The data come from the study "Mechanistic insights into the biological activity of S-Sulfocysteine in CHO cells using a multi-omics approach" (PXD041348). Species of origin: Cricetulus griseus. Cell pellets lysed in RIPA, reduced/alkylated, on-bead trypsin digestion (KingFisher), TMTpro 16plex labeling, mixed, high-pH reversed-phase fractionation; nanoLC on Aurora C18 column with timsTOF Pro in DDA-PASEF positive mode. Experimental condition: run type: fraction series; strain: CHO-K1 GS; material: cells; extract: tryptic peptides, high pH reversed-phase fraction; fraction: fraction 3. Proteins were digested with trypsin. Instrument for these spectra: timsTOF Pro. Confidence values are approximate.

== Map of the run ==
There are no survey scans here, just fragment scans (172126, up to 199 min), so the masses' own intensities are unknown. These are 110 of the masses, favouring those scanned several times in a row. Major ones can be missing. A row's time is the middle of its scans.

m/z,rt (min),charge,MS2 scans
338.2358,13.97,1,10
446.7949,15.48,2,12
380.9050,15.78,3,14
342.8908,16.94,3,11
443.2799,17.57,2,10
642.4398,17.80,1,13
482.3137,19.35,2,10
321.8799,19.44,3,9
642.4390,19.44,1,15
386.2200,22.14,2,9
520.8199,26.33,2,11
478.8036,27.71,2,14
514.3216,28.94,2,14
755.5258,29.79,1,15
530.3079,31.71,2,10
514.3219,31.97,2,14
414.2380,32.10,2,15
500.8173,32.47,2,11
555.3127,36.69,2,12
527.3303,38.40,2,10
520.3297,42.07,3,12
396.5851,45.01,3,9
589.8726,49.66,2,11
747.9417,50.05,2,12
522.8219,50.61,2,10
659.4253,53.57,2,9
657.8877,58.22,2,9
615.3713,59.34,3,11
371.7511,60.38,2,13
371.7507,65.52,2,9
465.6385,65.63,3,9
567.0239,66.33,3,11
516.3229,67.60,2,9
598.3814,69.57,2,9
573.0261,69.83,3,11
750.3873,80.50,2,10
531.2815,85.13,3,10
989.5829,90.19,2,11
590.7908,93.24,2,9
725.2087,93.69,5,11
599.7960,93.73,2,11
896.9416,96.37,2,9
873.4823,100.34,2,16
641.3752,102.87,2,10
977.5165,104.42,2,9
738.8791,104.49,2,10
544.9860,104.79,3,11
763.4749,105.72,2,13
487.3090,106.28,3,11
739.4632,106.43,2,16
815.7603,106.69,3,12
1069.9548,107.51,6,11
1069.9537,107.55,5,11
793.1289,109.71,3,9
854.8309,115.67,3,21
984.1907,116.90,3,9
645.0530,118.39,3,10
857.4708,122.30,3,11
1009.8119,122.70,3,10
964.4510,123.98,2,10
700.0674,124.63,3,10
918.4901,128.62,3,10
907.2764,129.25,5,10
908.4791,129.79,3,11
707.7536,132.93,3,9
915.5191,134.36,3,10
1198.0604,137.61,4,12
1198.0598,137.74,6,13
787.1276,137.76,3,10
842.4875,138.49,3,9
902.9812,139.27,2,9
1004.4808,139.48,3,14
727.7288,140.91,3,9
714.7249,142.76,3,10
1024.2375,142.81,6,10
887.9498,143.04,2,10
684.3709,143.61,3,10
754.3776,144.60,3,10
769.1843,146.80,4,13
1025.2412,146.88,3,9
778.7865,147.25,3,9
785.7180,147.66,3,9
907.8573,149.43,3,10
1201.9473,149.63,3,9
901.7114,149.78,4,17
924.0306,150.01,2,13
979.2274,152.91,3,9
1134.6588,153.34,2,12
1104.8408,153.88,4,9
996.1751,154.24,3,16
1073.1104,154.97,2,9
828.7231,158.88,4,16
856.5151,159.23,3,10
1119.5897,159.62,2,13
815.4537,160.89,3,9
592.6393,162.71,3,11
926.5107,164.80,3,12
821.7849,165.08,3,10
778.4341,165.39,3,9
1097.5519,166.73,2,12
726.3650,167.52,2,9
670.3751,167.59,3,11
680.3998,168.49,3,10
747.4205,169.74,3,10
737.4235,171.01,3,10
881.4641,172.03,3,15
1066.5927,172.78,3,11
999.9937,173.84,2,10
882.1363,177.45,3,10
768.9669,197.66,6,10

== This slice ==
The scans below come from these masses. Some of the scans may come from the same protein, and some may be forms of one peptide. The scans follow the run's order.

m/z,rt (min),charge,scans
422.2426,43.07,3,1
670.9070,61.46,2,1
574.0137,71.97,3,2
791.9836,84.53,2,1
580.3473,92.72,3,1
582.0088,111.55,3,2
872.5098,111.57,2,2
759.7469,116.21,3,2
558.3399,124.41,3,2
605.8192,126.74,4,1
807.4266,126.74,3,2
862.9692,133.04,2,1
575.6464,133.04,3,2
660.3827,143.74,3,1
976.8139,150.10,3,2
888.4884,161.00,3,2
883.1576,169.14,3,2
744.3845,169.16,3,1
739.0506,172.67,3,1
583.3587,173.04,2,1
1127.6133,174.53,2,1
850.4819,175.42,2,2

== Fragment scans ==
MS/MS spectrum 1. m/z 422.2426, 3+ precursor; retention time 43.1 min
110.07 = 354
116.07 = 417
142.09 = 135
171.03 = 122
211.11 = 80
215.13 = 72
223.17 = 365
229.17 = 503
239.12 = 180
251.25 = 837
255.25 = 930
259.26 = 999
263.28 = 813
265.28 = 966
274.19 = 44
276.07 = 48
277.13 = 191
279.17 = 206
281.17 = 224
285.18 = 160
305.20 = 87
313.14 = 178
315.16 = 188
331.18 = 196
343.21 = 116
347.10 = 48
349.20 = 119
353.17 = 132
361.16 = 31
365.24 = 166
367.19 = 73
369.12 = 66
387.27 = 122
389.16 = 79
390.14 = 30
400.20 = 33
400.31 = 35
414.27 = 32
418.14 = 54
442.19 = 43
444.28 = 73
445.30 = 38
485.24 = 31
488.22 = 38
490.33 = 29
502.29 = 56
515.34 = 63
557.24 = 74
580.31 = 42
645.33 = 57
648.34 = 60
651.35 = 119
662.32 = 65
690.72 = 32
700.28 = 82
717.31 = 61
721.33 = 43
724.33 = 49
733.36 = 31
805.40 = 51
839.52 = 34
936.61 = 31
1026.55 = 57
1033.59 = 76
Identified fragments:
- 274.19: y(2)
- 367.19: y(6)^2
- 387.27: y(3)
- 502.29: y(4)
- 662.32: y(5)
- 733.36: y(6)
Potential peptides:
1. [+304.2071]-RAAC[+57.0215]DLVR (prob. 90%)

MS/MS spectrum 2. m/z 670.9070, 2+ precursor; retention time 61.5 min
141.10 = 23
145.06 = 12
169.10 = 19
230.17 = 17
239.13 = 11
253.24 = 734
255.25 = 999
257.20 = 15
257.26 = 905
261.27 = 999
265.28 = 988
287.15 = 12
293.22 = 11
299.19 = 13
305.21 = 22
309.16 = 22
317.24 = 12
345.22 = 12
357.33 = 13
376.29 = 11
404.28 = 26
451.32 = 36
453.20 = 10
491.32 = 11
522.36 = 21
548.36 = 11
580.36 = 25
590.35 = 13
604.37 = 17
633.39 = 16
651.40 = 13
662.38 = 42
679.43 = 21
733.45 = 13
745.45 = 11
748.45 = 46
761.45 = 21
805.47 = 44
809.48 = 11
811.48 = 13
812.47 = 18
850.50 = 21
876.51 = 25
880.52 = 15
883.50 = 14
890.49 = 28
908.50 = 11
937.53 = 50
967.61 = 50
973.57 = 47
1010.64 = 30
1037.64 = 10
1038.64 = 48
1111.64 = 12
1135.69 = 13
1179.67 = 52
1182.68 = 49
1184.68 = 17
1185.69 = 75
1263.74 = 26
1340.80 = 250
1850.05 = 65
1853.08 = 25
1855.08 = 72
Identified fragments:
- 305.21: cleaved tag
- 376.29: a(1)
- 404.28: b(1)
- 451.32: y(1)
- 491.32: b(2)
- 580.36: y(2)
- 662.38: b(4)
- 679.43: y(3)
- 733.45: a(5)
- 761.45: b(5)
- 850.50: y(5)
- 890.49: b(6)
- 937.53: y(6)
- 1340.80: p
Potential peptides:
1. [+304.2071]-VSGNVEK[+304.2071] (prob. 90%)
Apparently also in the isolation window: [+304.2071]-K[+304.2071]TEAPAGPEAK[+304.2071], charge 3, m/z 671.07; its peaks: y(2) 522.36, y(3) 651.40, y(4) 748.45, y(5) 805.47, y(6) 876.51, b(3) 967.61, y(7) 973.57, b(4) 1038.64, b(5) 1135.69

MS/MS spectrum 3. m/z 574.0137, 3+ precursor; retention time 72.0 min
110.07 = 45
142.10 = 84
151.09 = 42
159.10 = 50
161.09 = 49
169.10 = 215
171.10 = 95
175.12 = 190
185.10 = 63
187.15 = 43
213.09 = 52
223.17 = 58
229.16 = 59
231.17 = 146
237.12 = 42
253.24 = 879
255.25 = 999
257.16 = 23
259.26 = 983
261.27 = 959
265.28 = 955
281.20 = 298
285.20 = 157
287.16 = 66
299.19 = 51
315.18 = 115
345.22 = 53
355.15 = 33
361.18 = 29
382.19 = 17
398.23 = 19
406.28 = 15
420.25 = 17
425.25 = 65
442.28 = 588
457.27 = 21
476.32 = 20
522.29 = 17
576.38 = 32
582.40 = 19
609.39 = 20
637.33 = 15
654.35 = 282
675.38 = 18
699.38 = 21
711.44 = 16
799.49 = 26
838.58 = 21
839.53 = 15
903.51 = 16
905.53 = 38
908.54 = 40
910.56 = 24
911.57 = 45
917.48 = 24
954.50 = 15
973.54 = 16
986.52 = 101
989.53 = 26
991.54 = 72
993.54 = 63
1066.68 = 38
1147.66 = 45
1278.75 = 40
Identified fragments:
- 175.12: y(1)
- 257.16: y(2)-NH3
- 345.22: y(3)
- 425.25: y(4)-NH3
- 442.28: y(4)
- 476.32: b(3)^2
- 637.33: y(6)-NH3
- 654.35: y(6)
- 1066.68: b(4)
- 1278.75: b(6)
Potential peptides:
1. [+304.2071]-K[+304.2071]TLDPDPAVR (prob. 99%)

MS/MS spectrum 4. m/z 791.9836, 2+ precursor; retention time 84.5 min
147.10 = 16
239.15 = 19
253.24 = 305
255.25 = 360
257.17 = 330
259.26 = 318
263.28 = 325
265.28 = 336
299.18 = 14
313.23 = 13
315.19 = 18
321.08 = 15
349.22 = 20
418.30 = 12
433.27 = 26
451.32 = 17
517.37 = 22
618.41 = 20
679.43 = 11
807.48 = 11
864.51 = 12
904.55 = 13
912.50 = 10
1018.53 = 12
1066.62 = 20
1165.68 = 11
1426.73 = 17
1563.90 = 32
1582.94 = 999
Identified fragments:
- 418.30: b(1)
- 451.32: y(1)
- 517.37: b(2)
- 618.41: b(3)
- 679.43: y(3)
- 807.48: y(4)
- 864.51: y(5)
- 904.55: b(6)
- 1066.62: y(7)
- 1165.68: y(8)
Potential peptides:
1. [+304.2071]-LVTTGQEVK[+304.2071] (prob. 90%)

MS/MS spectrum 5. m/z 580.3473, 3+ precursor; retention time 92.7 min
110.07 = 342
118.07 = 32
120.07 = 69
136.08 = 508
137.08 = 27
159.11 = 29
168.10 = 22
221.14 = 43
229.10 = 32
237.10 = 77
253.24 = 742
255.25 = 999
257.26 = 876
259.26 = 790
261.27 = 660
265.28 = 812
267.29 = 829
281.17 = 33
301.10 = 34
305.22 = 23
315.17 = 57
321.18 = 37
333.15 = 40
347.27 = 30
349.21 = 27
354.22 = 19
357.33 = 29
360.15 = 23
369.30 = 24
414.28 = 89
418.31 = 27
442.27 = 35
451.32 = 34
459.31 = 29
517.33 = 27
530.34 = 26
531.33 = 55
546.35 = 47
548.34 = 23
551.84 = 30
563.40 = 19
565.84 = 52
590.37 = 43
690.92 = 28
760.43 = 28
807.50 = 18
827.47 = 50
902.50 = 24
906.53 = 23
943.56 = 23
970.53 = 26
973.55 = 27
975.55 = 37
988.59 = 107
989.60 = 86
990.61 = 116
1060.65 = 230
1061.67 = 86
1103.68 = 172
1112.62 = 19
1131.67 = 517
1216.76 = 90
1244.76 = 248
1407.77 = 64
Identified fragments:
- 110.07: immonium H
- 136.08: immonium Y
- 414.28: a(1)
- 442.27: b(1)
- 590.37: y(5)-H2O
- 989.60: b(3)
- 1060.65: b(4)
- 1103.68: a(5)
- 1131.67: b(5)
- 1216.76: a(6)
- 1244.76: b(6)
Potential peptides:
1. [+304.2071]-HK[+304.2071]DAAIYLVT (prob. 25%)

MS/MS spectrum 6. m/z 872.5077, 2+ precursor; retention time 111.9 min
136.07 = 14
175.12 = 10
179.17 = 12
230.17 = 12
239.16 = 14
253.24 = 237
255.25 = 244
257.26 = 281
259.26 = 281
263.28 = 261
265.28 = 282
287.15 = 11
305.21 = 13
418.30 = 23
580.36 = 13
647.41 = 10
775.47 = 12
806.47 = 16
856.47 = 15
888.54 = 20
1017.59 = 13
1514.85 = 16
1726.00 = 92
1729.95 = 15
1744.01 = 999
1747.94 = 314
Identified fragments:
- 305.21: cleaved tag
- 418.30: b(1)
- 580.36: y(2)
- 647.41: b(3)
- 775.47: b(4)
- 856.47: y(4)
- 888.54: b(5)
- 1017.59: b(6)
- 1744.01: p
Potential peptides:
1. [+304.2071]-LTQQLEFEK[+304.2071] (prob. 90%)

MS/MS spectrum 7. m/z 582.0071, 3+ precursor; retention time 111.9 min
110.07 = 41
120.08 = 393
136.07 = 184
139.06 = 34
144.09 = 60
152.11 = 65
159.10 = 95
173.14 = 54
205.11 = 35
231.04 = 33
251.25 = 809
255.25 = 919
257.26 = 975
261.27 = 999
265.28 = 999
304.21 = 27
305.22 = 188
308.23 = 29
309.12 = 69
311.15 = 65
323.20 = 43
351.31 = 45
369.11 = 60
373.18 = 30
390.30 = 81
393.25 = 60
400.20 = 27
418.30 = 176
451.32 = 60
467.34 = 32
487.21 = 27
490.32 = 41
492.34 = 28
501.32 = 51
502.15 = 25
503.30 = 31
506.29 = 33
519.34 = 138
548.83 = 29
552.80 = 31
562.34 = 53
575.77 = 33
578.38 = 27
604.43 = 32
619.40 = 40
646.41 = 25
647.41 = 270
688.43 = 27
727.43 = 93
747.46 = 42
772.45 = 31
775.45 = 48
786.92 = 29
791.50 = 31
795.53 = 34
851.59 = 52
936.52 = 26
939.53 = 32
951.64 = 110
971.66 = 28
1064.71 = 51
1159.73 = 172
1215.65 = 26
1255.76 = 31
Identified fragments:
- 120.08: immonium F
- 390.30: a(1)
- 418.30: b(1)
- 451.32: y(1)
- 519.34: b(2)
- 619.40: a(3)
- 727.43: y(3)
Potential peptides:
1. [+304.2071]-LTQQLEFEK[+304.2071] (prob. 98%)

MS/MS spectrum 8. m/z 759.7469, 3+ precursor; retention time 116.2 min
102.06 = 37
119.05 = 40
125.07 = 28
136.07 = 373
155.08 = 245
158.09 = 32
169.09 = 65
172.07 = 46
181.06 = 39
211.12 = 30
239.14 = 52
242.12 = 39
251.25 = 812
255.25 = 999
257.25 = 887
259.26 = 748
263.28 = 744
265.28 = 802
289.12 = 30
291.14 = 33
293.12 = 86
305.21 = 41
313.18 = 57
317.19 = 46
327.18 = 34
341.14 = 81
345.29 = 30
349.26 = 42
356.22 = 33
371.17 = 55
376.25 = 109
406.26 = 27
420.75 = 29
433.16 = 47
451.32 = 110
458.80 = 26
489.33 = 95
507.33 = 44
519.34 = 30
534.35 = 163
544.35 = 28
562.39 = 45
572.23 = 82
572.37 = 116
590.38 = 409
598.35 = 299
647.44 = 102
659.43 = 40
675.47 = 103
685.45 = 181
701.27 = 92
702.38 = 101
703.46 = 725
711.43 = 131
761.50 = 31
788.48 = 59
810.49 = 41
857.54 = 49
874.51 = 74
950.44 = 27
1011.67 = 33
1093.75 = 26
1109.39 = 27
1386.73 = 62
Identified fragments:
- 102.06: immonium E
- 136.07: immonium Y
- 305.21: cleaved tag
- 356.22: y(3)^2
- 376.25: b(1)
- 451.32: y(1)
- 489.33: b(2)
- 534.35: y(2)-CH4SO
- 562.39: a(3)
- 572.37: b(3)-H2O
- 590.38: b(3)
- 598.35: y(2)
- 647.44: y(3)-CH4SO
- 675.47: a(4)
- 685.45: b(4)-H2O
- 703.46: b(4)
- 711.43: y(3)
- 857.54: b(6)
- 874.51: y(4)
- 1386.73: b(11)-NH3
Potential peptides:
1. [+304.2071]-ALTLPGSSENEYIM[+15.9949]K[+304.2071] (prob. 99%)

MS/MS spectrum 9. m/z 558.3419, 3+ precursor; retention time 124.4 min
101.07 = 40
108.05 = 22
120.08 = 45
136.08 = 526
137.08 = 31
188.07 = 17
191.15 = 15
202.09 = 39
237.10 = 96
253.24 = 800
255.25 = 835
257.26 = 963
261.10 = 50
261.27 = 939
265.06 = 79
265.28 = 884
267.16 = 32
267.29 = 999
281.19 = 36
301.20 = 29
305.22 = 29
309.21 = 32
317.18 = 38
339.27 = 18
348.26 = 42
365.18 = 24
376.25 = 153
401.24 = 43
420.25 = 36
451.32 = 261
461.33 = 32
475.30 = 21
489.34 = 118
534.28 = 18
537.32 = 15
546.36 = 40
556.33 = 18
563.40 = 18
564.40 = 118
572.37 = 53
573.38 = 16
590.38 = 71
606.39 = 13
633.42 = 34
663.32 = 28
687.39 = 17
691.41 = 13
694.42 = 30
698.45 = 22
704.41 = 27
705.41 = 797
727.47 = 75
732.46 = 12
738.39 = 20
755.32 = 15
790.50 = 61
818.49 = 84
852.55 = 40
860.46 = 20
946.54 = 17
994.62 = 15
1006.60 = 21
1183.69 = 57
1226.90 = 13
Identified fragments:
- 136.08: immonium Y
- 137.08: immonium Y isotope
- 348.26: a(1)
- 376.25: b(1)
- 451.32: y(1)
- 489.34: b(2)
- 564.40: y(2)
- 572.37: b(3)-H2O
- 590.38: b(3)
- 687.39: b(4)-H2O
- 705.41: b(4)
- 727.47: y(3)
- 790.50: a(5)
- 818.49: b(5)
Potential peptides:
1. [+304.2071]-ALTDLQYIK[+304.2071] (prob. 99%)

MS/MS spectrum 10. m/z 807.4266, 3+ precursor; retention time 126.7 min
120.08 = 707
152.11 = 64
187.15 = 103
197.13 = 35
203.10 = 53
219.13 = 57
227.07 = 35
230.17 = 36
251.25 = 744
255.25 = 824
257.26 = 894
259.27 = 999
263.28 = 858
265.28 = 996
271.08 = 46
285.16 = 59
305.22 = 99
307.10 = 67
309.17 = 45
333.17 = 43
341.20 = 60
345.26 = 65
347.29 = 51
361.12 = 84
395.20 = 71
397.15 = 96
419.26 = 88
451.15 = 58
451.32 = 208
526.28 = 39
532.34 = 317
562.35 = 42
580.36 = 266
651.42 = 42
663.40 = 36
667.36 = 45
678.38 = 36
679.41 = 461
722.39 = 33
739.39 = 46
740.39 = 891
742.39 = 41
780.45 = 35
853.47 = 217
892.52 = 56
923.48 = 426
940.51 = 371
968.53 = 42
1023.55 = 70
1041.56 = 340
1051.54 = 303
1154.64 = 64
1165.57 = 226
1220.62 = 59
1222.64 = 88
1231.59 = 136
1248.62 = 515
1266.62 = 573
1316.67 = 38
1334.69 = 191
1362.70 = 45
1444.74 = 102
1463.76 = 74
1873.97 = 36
Identified fragments:
- 120.08: immonium F
- 419.26: b(1)
- 451.32: y(1)
- 532.34: b(2)
- 562.35: y(2)-H2O
- 580.36: y(2)
- 651.42: a(3)
- 679.41: b(3)
- 722.39: y(3)-H2O
- 740.39: y(3)
- 853.47: y(4)
- 923.48: b(5)
- 940.51: y(5)
- 1023.55: y(6)-H2O
- 1041.56: y(6)
- 1051.54: b(6)
- 1154.64: y(7)
- 1165.57: b(7)
- 1248.62: b(8)-H2O
- 1266.62: b(8)
Potential peptides:
1. [+304.2071]-NLFEDQNTLTSIC[+57.0215]EK[+304.2071] (prob. 99%)

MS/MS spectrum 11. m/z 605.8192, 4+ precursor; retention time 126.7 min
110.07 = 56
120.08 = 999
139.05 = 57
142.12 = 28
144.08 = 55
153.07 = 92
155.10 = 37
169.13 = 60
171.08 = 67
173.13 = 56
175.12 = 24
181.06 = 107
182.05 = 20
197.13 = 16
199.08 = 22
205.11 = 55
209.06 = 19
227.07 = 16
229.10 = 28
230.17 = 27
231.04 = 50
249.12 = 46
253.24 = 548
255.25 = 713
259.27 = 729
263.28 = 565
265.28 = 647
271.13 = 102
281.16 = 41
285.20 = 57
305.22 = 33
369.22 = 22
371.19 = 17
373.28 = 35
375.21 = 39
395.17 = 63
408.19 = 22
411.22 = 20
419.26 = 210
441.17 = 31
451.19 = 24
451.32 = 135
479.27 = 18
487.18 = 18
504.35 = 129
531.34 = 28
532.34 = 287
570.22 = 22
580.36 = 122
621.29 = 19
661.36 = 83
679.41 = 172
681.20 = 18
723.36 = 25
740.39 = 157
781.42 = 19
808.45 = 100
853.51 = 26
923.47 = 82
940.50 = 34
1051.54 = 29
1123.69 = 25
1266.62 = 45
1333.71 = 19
The same neutral mass as scan 10, at another charge and at about the same time. Shared peaks include that scan's b(3), b(5), b(6), b(8), y(1), y(2), y(3) and y(5).
Identified fragments:
- 120.08: immonium F
- 419.26: b(1)
- 451.32: y(1)
- 487.18: int. EDQN
- 504.35: a(2)
- 532.34: b(2)
- 580.36: y(2)
- 679.41: b(3)
- 723.36: y(3)-NH3
- 740.39: y(3)
- 808.45: b(4)
- 923.47: b(5)
- 940.50: y(5)
- 1051.54: b(6)
- 1266.62: b(8)
Potential peptides:
1. [+304.2071]-NLFEDQNTLTSIC[+57.0215]EK[+304.2071] (prob. 99%)

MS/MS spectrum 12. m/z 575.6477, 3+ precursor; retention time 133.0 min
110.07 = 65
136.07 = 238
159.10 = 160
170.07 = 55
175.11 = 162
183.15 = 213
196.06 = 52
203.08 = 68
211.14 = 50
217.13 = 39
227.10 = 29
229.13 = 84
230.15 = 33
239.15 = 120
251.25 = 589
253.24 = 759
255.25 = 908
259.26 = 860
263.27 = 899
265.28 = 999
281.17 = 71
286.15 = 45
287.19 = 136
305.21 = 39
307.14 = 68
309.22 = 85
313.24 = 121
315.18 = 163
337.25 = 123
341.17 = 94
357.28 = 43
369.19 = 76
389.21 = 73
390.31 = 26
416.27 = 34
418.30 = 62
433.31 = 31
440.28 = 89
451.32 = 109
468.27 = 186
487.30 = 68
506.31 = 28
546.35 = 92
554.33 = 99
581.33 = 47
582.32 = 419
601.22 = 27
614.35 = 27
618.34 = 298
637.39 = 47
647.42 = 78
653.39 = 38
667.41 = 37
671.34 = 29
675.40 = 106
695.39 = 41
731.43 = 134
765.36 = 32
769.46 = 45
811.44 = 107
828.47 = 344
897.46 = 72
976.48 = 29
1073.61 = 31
Identified fragments:
- 136.07: immonium Y
- 440.28: a(1)
- 468.27: b(1)
- 487.30: y(4)
- 554.33: a(2)
- 582.32: b(2)
- 618.34: y(5)
- 667.41: a(3)
- 731.43: y(6)
- 811.44: y(7)-NH3
- 828.47: y(7)
- 897.46: b(5)
Potential peptides:
1. [+304.2071]-YNISDPLMALQR (prob. 99%)

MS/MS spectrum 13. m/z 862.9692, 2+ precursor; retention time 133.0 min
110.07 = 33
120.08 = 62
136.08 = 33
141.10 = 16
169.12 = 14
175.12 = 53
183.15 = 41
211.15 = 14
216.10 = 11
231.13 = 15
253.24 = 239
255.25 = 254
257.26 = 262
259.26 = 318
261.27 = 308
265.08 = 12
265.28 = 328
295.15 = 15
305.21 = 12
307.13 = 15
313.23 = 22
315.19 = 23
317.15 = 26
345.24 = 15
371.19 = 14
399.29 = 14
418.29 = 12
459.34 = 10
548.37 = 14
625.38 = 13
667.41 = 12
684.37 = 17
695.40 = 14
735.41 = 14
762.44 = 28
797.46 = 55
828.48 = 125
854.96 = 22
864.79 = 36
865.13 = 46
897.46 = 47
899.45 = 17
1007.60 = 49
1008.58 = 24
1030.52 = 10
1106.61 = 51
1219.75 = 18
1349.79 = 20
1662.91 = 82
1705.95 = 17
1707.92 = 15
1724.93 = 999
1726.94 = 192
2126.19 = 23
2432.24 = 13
Identified fragments:
- 136.08: immonium Y
- 175.12: y(1)
- 305.21: cleaved tag
- 667.41: a(3)
- 695.40: b(3)
- 828.48: y(7)
- 897.46: b(5)
- 1030.52: y(9)
- 1724.93: p
Potential peptides:
1. [+304.2071]-YNISDPLMALQR (prob. 90%)

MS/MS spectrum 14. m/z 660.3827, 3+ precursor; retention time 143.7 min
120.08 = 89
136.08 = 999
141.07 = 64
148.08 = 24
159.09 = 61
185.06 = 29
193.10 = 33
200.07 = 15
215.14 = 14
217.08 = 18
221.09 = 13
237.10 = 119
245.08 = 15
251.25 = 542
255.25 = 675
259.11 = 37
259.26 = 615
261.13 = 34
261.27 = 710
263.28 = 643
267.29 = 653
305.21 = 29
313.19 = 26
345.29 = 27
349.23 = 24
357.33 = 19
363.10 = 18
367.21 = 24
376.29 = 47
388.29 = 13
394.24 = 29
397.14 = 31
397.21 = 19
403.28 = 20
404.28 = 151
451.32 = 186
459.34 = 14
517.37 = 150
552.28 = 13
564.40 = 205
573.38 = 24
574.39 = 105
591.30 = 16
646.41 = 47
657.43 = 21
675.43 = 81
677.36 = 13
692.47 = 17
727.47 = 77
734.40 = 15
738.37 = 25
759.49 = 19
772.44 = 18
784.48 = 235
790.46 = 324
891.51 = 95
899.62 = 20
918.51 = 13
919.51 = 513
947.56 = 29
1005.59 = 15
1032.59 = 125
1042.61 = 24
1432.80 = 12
Identified fragments:
- 136.08: immonium Y
- 305.21: cleaved tag
- 376.29: a(1)
- 404.28: b(1)
- 451.32: y(1)
- 517.37: b(2)
- 564.40: y(2)
- 574.39: b(3)
- 657.43: b(4)-H2O
- 675.43: b(4)
- 727.47: y(3)
- 784.48: y(4)
- 790.46: b(5)
- 891.51: a(6)
- 919.51: b(6)
- 947.56: y(5)
- 1032.59: b(7)
Potential peptides:
1. [+304.2071]-VLGTDELYGYLK[+304.2071] (prob. 99%)

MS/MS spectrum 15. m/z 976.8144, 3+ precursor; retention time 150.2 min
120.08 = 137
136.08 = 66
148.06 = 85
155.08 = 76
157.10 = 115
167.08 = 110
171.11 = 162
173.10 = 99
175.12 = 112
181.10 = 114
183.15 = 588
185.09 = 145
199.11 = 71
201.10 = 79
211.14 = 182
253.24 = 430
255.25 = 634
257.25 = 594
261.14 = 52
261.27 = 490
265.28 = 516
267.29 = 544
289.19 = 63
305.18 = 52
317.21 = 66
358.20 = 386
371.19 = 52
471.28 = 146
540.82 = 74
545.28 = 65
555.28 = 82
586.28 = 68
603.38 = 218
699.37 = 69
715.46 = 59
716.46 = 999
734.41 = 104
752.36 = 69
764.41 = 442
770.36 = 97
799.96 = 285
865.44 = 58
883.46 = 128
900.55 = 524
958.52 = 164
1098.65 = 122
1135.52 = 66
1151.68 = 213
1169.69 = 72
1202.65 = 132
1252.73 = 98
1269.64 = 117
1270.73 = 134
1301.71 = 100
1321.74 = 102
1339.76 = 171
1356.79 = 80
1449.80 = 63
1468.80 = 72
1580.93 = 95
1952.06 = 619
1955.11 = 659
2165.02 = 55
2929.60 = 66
Identified fragments:
- 120.08: immonium F
- 175.12: y(1)
- 764.41: b(5)
- 958.52: b(7)
- 1202.65: b(9)
- 1301.71: b(10)
- 2165.02: y(18)
Potential peptides:
1. [+304.2071]-GTATEPPMLVSVFC[+57.0215]QTENVQMER (prob. 60%)

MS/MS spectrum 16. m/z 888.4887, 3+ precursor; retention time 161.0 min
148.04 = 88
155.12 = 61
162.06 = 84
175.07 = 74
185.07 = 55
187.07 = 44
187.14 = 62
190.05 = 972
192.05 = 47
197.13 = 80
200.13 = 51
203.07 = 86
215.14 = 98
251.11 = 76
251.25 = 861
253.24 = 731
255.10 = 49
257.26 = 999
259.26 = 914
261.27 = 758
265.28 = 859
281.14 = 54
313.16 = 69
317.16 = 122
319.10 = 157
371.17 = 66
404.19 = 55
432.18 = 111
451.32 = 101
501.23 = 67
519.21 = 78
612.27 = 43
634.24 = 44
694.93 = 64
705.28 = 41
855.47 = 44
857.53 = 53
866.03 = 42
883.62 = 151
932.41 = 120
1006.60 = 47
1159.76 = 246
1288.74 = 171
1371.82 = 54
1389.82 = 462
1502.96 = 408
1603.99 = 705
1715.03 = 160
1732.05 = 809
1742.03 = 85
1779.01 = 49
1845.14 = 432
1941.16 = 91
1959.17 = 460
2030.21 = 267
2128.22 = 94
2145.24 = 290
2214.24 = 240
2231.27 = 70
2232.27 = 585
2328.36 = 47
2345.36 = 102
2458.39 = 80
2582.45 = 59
Identified fragments:
- 162.06: a(1)
- 190.05: b(1)
- 197.13: int. TL-H2O
- 215.14: int. TL
- 255.10: b(2)-CH4SO
- 319.10: b(2)
- 404.19: a(3)
- 432.18: b(3)
- 451.32: y(1)
- 519.21: b(4)
- 634.24: b(5)
- 705.28: b(6)
- 857.53: y(9)-H2O^2
- 883.62: y(2)
- 932.41: b(8)
- 1006.60: y(12)-H2O^2
- 1159.76: y(4)
- 1603.99: y(8)
- 1715.03: y(9)-NH3
- 1732.05: y(9)
- 1845.14: y(10)
- 1941.16: y(11)-H2O
- 1959.17: y(11)
- 2030.21: y(12)
- 2128.22: y(13)-NH3
- 2145.24: y(13)
- 2232.27: y(14)
- 2345.36: y(15)
Potential peptides:
1. [+42.0106]-M[+15.9949]ELSDANLQTLTEYLK[+304.2071]K[+304.2071] (prob. 99%)

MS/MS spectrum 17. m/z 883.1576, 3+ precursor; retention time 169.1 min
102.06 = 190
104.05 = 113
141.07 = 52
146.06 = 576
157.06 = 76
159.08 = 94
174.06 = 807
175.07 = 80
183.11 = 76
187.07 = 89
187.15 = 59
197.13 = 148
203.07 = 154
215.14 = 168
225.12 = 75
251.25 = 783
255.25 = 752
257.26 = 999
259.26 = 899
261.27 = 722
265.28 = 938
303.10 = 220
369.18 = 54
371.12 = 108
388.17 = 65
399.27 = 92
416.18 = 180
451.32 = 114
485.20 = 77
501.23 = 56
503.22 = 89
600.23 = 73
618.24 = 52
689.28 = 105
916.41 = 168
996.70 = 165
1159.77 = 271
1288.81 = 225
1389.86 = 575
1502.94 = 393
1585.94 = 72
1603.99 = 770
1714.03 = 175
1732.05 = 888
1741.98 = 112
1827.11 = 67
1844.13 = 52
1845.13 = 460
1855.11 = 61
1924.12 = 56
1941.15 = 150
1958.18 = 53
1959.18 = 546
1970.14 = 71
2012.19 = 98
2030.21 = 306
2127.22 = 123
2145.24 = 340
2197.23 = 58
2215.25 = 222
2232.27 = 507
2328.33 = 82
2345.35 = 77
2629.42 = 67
Compared with scan 16, the neutral mass is about 15.99 Da lighter. Shared peaks include scan 16's y(8), y(9), y(10), y(11), y(12), y(13), y(14) and y(15). Moved by the same mass: scan 16's b(1) to 174.06, b(2) to 303.10, b(3) to 416.18, b(4) to 503.22, b(5) to 618.24.
Identified fragments:
- 102.06: immonium E
- 104.05: immonium M
- 146.06: a(1)
- 159.08: int. DA-CO
- 174.06: b(1)
- 187.07: int. DA
- 197.13: int. TL-H2O
- 203.07: int. SD
- 215.14: int. TL
- 303.10: b(2)
- 416.18: b(3)
- 451.32: y(1)
- 485.20: b(4)-H2O
- 503.22: b(4)
- 600.23: b(5)-H2O
- 618.24: b(5)
- 689.28: b(6)
- 916.41: b(8)
- 996.70: y(3)
- 1159.77: y(4)
- 1288.81: y(5)
- 1389.86: y(6)
- 1502.94: y(7)
- 1603.99: y(8)
- 1714.03: y(9)-H2O
- 1732.05: y(9)
- 1827.11: y(10)-H2O
- 1845.13: y(10)
- 1941.15: y(11)-H2O
- 1959.18: y(11)
- 2012.19: y(12)-H2O
- 2030.21: y(12)
- 2127.22: y(13)-H2O
- 2145.24: y(13)
- 2215.25: y(14)-NH3
- 2232.27: y(14)
- 2328.33: y(15)-NH3
- 2345.35: y(15)
Potential peptides:
1. [+42.0106]-MELSDANLQTLTEYLK[+304.2071]K[+304.2071] (prob. 99%)

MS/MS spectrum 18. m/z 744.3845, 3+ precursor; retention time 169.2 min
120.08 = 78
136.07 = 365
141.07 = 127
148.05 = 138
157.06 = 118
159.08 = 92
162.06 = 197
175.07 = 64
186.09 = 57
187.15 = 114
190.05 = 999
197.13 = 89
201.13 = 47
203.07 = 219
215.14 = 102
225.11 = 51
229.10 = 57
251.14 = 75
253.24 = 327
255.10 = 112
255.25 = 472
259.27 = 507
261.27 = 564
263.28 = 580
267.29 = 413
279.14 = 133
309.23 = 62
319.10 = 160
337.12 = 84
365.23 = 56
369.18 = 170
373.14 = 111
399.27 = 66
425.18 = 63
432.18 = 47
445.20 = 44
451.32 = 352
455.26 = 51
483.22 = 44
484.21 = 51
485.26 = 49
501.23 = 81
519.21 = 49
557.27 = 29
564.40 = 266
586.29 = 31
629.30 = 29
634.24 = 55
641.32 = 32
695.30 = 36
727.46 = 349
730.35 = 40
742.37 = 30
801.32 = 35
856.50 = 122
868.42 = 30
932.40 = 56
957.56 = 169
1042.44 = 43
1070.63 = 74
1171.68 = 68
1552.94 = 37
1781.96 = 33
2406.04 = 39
Against scan 16, this peptide measures about 432.31 Da lighter. Shared peaks include that scan's b(1), b(2), b(3), b(4), b(5), b(8) and y(1). Moved by the same mass: that scan's y(4) to 727.46 (y(3) here), y(8) to 1171.68 (y(7) here).
Identified fragments:
- 136.07: immonium Y
- 162.06: a(1)
- 190.05: b(1)
- 319.10: b(2)
- 432.18: b(3)
- 451.32: y(1)
- 519.21: b(4)
- 564.40: y(2)
- 634.24: b(5)
- 727.46: y(3)
- 856.50: y(4)
- 932.40: b(8)
- 957.56: y(5)
- 1042.44: b(9)-H2O
- 1070.63: y(6)
- 1171.68: y(7)
- 1781.96: y(13)-H2O
Potential peptides:
1. [+42.0106]-M[+15.9949]ELSDANLQTLTEYLK[+304.2071] (prob. 99%)

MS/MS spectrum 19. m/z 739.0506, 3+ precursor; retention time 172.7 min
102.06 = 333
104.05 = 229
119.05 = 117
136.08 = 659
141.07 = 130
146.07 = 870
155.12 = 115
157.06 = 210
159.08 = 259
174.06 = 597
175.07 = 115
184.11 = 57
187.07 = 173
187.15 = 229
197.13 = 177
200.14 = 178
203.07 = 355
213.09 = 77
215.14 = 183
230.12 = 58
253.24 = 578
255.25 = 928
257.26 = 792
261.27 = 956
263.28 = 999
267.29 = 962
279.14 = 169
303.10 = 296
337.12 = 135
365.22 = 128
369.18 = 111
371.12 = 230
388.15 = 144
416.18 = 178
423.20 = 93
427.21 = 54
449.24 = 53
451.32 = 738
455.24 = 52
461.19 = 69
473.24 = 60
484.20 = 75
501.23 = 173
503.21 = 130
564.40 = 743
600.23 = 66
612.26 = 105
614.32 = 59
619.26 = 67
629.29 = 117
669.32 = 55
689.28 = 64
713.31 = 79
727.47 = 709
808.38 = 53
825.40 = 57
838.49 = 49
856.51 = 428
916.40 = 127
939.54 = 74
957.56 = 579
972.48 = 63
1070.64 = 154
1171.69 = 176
Relative to scan 18, the neutral mass is about 16.00 Da lighter. Recurring here: scan 18's y(1), y(2), y(3), y(4), y(5), y(6) and y(7). Moved by the same mass: that scan's b(2) to 303.10, b(3) to 416.18, b(4) to 503.21, b(8) to 916.40.
Identified fragments:
- 102.06: immonium E
- 104.05: immonium M
- 136.08: immonium Y
- 146.07: a(1)
- 174.06: b(1)
- 197.13: int. TL-H2O
- 215.14: int. TL
- 230.12: int. QT
- 303.10: b(2)
- 416.18: b(3)
- 451.32: y(1)
- 503.21: b(4)
- 564.40: y(2)
- 600.23: b(5)-H2O
- 689.28: b(6)
- 727.47: y(3)
- 838.49: y(4)-H2O
- 856.51: y(4)
- 916.40: b(8)
- 939.54: y(5)-H2O
- 957.56: y(5)
- 1070.64: y(6)
- 1171.69: y(7)
Potential peptides:
1. [+42.0106]-MELSDANLQTLTEYLK[+304.2071] (prob. 99%)

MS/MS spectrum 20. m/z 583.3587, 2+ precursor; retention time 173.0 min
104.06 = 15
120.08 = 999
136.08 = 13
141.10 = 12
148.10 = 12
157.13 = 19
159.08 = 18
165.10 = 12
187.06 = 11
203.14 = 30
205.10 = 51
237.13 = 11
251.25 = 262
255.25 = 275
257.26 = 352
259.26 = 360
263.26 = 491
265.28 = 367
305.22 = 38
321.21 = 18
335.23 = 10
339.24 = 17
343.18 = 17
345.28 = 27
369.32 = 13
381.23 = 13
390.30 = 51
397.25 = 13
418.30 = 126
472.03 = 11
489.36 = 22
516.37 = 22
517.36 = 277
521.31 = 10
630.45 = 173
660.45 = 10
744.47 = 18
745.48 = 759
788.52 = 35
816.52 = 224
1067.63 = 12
Identified fragments:
- 120.08: immonium F
- 203.14: y(2)
- 390.30: a(1)
- 418.30: b(1)
- 489.36: a(2)
- 517.36: b(2)
- 630.45: b(3)
- 745.48: b(4)
- 788.52: a(5)
- 816.52: b(5)
Potential peptides:
1. [+304.2071]-LVLDAFAL (prob. 98%)

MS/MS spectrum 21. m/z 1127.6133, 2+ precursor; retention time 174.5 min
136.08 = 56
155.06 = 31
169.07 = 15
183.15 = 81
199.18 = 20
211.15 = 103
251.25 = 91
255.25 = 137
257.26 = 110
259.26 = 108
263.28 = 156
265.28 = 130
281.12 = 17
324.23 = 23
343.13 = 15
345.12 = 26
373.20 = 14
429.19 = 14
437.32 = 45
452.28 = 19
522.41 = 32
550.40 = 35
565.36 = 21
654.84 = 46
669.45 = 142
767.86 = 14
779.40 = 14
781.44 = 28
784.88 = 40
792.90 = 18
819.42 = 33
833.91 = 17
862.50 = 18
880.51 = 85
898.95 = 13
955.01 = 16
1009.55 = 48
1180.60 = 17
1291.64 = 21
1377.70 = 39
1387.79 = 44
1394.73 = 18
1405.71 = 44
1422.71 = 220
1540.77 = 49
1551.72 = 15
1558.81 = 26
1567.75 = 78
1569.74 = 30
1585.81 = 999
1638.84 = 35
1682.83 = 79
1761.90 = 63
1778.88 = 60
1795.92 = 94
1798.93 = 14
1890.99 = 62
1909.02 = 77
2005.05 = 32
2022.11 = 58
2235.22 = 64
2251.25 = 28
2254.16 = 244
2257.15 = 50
Identified fragments:
- 136.08: immonium Y
- 452.28: b(1)
- 550.40: int. PLLLL
- 565.36: b(2)
- 669.45: y(6)
- 781.44: b(4)
- 862.50: b(5)-H2O
- 880.51: b(5)
- 1009.55: b(6)
- 1180.60: b(8)
- 1291.64: b(9)-NH3
- 1405.71: b(10)-NH3
- 1422.71: b(10)
- 1567.75: b(11)-H2O
- 1682.83: b(12)
- 1778.88: b(13)-NH3
- 1795.92: b(13)
- 1890.99: b(14)-H2O
- 1909.02: b(14)
- 2005.05: b(15)-NH3
- 2022.11: b(15)
Potential peptides:
1. [+304.2071]-FLESVEGNQNYPLLLLT (prob. 99%)

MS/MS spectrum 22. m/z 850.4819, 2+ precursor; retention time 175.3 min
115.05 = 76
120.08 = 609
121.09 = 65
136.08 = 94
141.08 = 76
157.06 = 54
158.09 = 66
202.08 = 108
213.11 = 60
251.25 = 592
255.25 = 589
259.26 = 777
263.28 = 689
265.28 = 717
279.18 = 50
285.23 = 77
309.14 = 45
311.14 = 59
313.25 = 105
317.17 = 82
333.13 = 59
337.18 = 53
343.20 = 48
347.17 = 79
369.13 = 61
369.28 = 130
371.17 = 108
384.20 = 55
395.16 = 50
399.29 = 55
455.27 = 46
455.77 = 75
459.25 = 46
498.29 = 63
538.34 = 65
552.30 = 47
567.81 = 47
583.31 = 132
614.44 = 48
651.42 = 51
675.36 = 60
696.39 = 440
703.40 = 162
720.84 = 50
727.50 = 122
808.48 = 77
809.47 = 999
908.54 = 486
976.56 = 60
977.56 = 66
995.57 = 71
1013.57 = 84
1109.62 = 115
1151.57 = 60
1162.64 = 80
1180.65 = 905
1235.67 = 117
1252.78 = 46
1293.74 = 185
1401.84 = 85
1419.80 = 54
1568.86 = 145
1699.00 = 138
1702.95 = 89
Identified fragments:
- 120.08: immonium F
- 121.09: immonium F isotope
- 136.08: immonium Y
- 583.31: b(2)
- 696.39: b(3)
- 809.47: b(4)
- 908.54: b(5)
- 977.56: b(6)-H2O
- 995.57: b(6)
- 1109.62: b(7)
- 1162.64: b(8)-H2O
- 1180.65: b(8)
- 1293.74: b(9)
- 1568.86: b(11)
Potential peptides:
1. [+304.2071]-YDLLVSNAIQFL (prob. 99%)

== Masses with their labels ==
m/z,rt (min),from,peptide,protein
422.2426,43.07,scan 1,[+304.2071]-RAAC[+57.0215]DLVR,Cse1l
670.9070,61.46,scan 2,[+304.2071]-VSGNVEK[+304.2071],Cse1l
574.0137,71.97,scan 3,[+304.2071]-K[+304.2071]TLDPDPAVR,Cse1l
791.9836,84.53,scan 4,[+304.2071]-LVTTGQEVK[+304.2071],Cse1l
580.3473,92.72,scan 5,[+304.2071]-HK[+304.2071]DAAIYLVT (only a guess),"Cse1l, if the peptide is right"
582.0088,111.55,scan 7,[+304.2071]-LTQQLEFEK[+304.2071],Cttnbp2nl
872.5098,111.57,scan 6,[+304.2071]-LTQQLEFEK[+304.2071],Cttnbp2nl
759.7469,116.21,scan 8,[+304.2071]-ALTLPGSSENEYIM[+15.9949]K[+304.2071],Cse1l
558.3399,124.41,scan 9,[+304.2071]-ALTDLQYIK[+304.2071],Cnnm4
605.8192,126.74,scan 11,[+304.2071]-NLFEDQNTLTSIC[+57.0215]EK[+304.2071],Cse1l
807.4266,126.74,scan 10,[+304.2071]-NLFEDQNTLTSIC[+57.0215]EK[+304.2071],Cse1l
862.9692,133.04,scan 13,[+304.2071]-YNISDPLMALQR,Cttnbp2nl
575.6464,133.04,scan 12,[+304.2071]-YNISDPLMALQR,Cttnbp2nl
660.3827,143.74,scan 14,[+304.2071]-VLGTDELYGYLK[+304.2071],Csnk2a2
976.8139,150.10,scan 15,[+304.2071]-GTATEPPMLVSVFC[+57.0215]QTENVQMER (uncertain),"Cttnbp2nl, if the peptide is right"
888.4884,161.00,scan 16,[+42.0106]-M[+15.9949]ELSDANLQTLTEYLK[+304.2071]K[+304.2071],Cse1l
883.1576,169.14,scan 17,[+42.0106]-MELSDANLQTLTEYLK[+304.2071]K[+304.2071],Cse1l
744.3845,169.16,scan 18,[+42.0106]-M[+15.9949]ELSDANLQTLTEYLK[+304.2071],Cse1l
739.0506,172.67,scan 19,[+42.0106]-MELSDANLQTLTEYLK[+304.2071],Cse1l
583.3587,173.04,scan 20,[+304.2071]-LVLDAFAL,Cse1l
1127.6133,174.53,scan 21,[+304.2071]-FLESVEGNQNYPLLLLT,Cse1l
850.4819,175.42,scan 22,[+304.2071]-YDLLVSNAIQFL,Cse1l

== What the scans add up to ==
- Scans 1, 2, 3, 4, 8, 10, 11, 16, 17, 18, 19, 20, 21 and 22: 11 peptides of Exportin-2 (Cse1l, G3HES3). These scans cover residues 1-26, 32-48, 175-182, 301-321, 332-346, 384-391, 560-574 and 833-839 of its 971 residues. Scan 5 may belong here too.
- Scans 6, 7, 12 and 13: 2 peptides of CTTNBP2 N-terminal like (Cttnbp2nl, G3IKU2). These scans cover residues 48-59 and 143-151 of its 638 residues. Scan 15 may belong here too.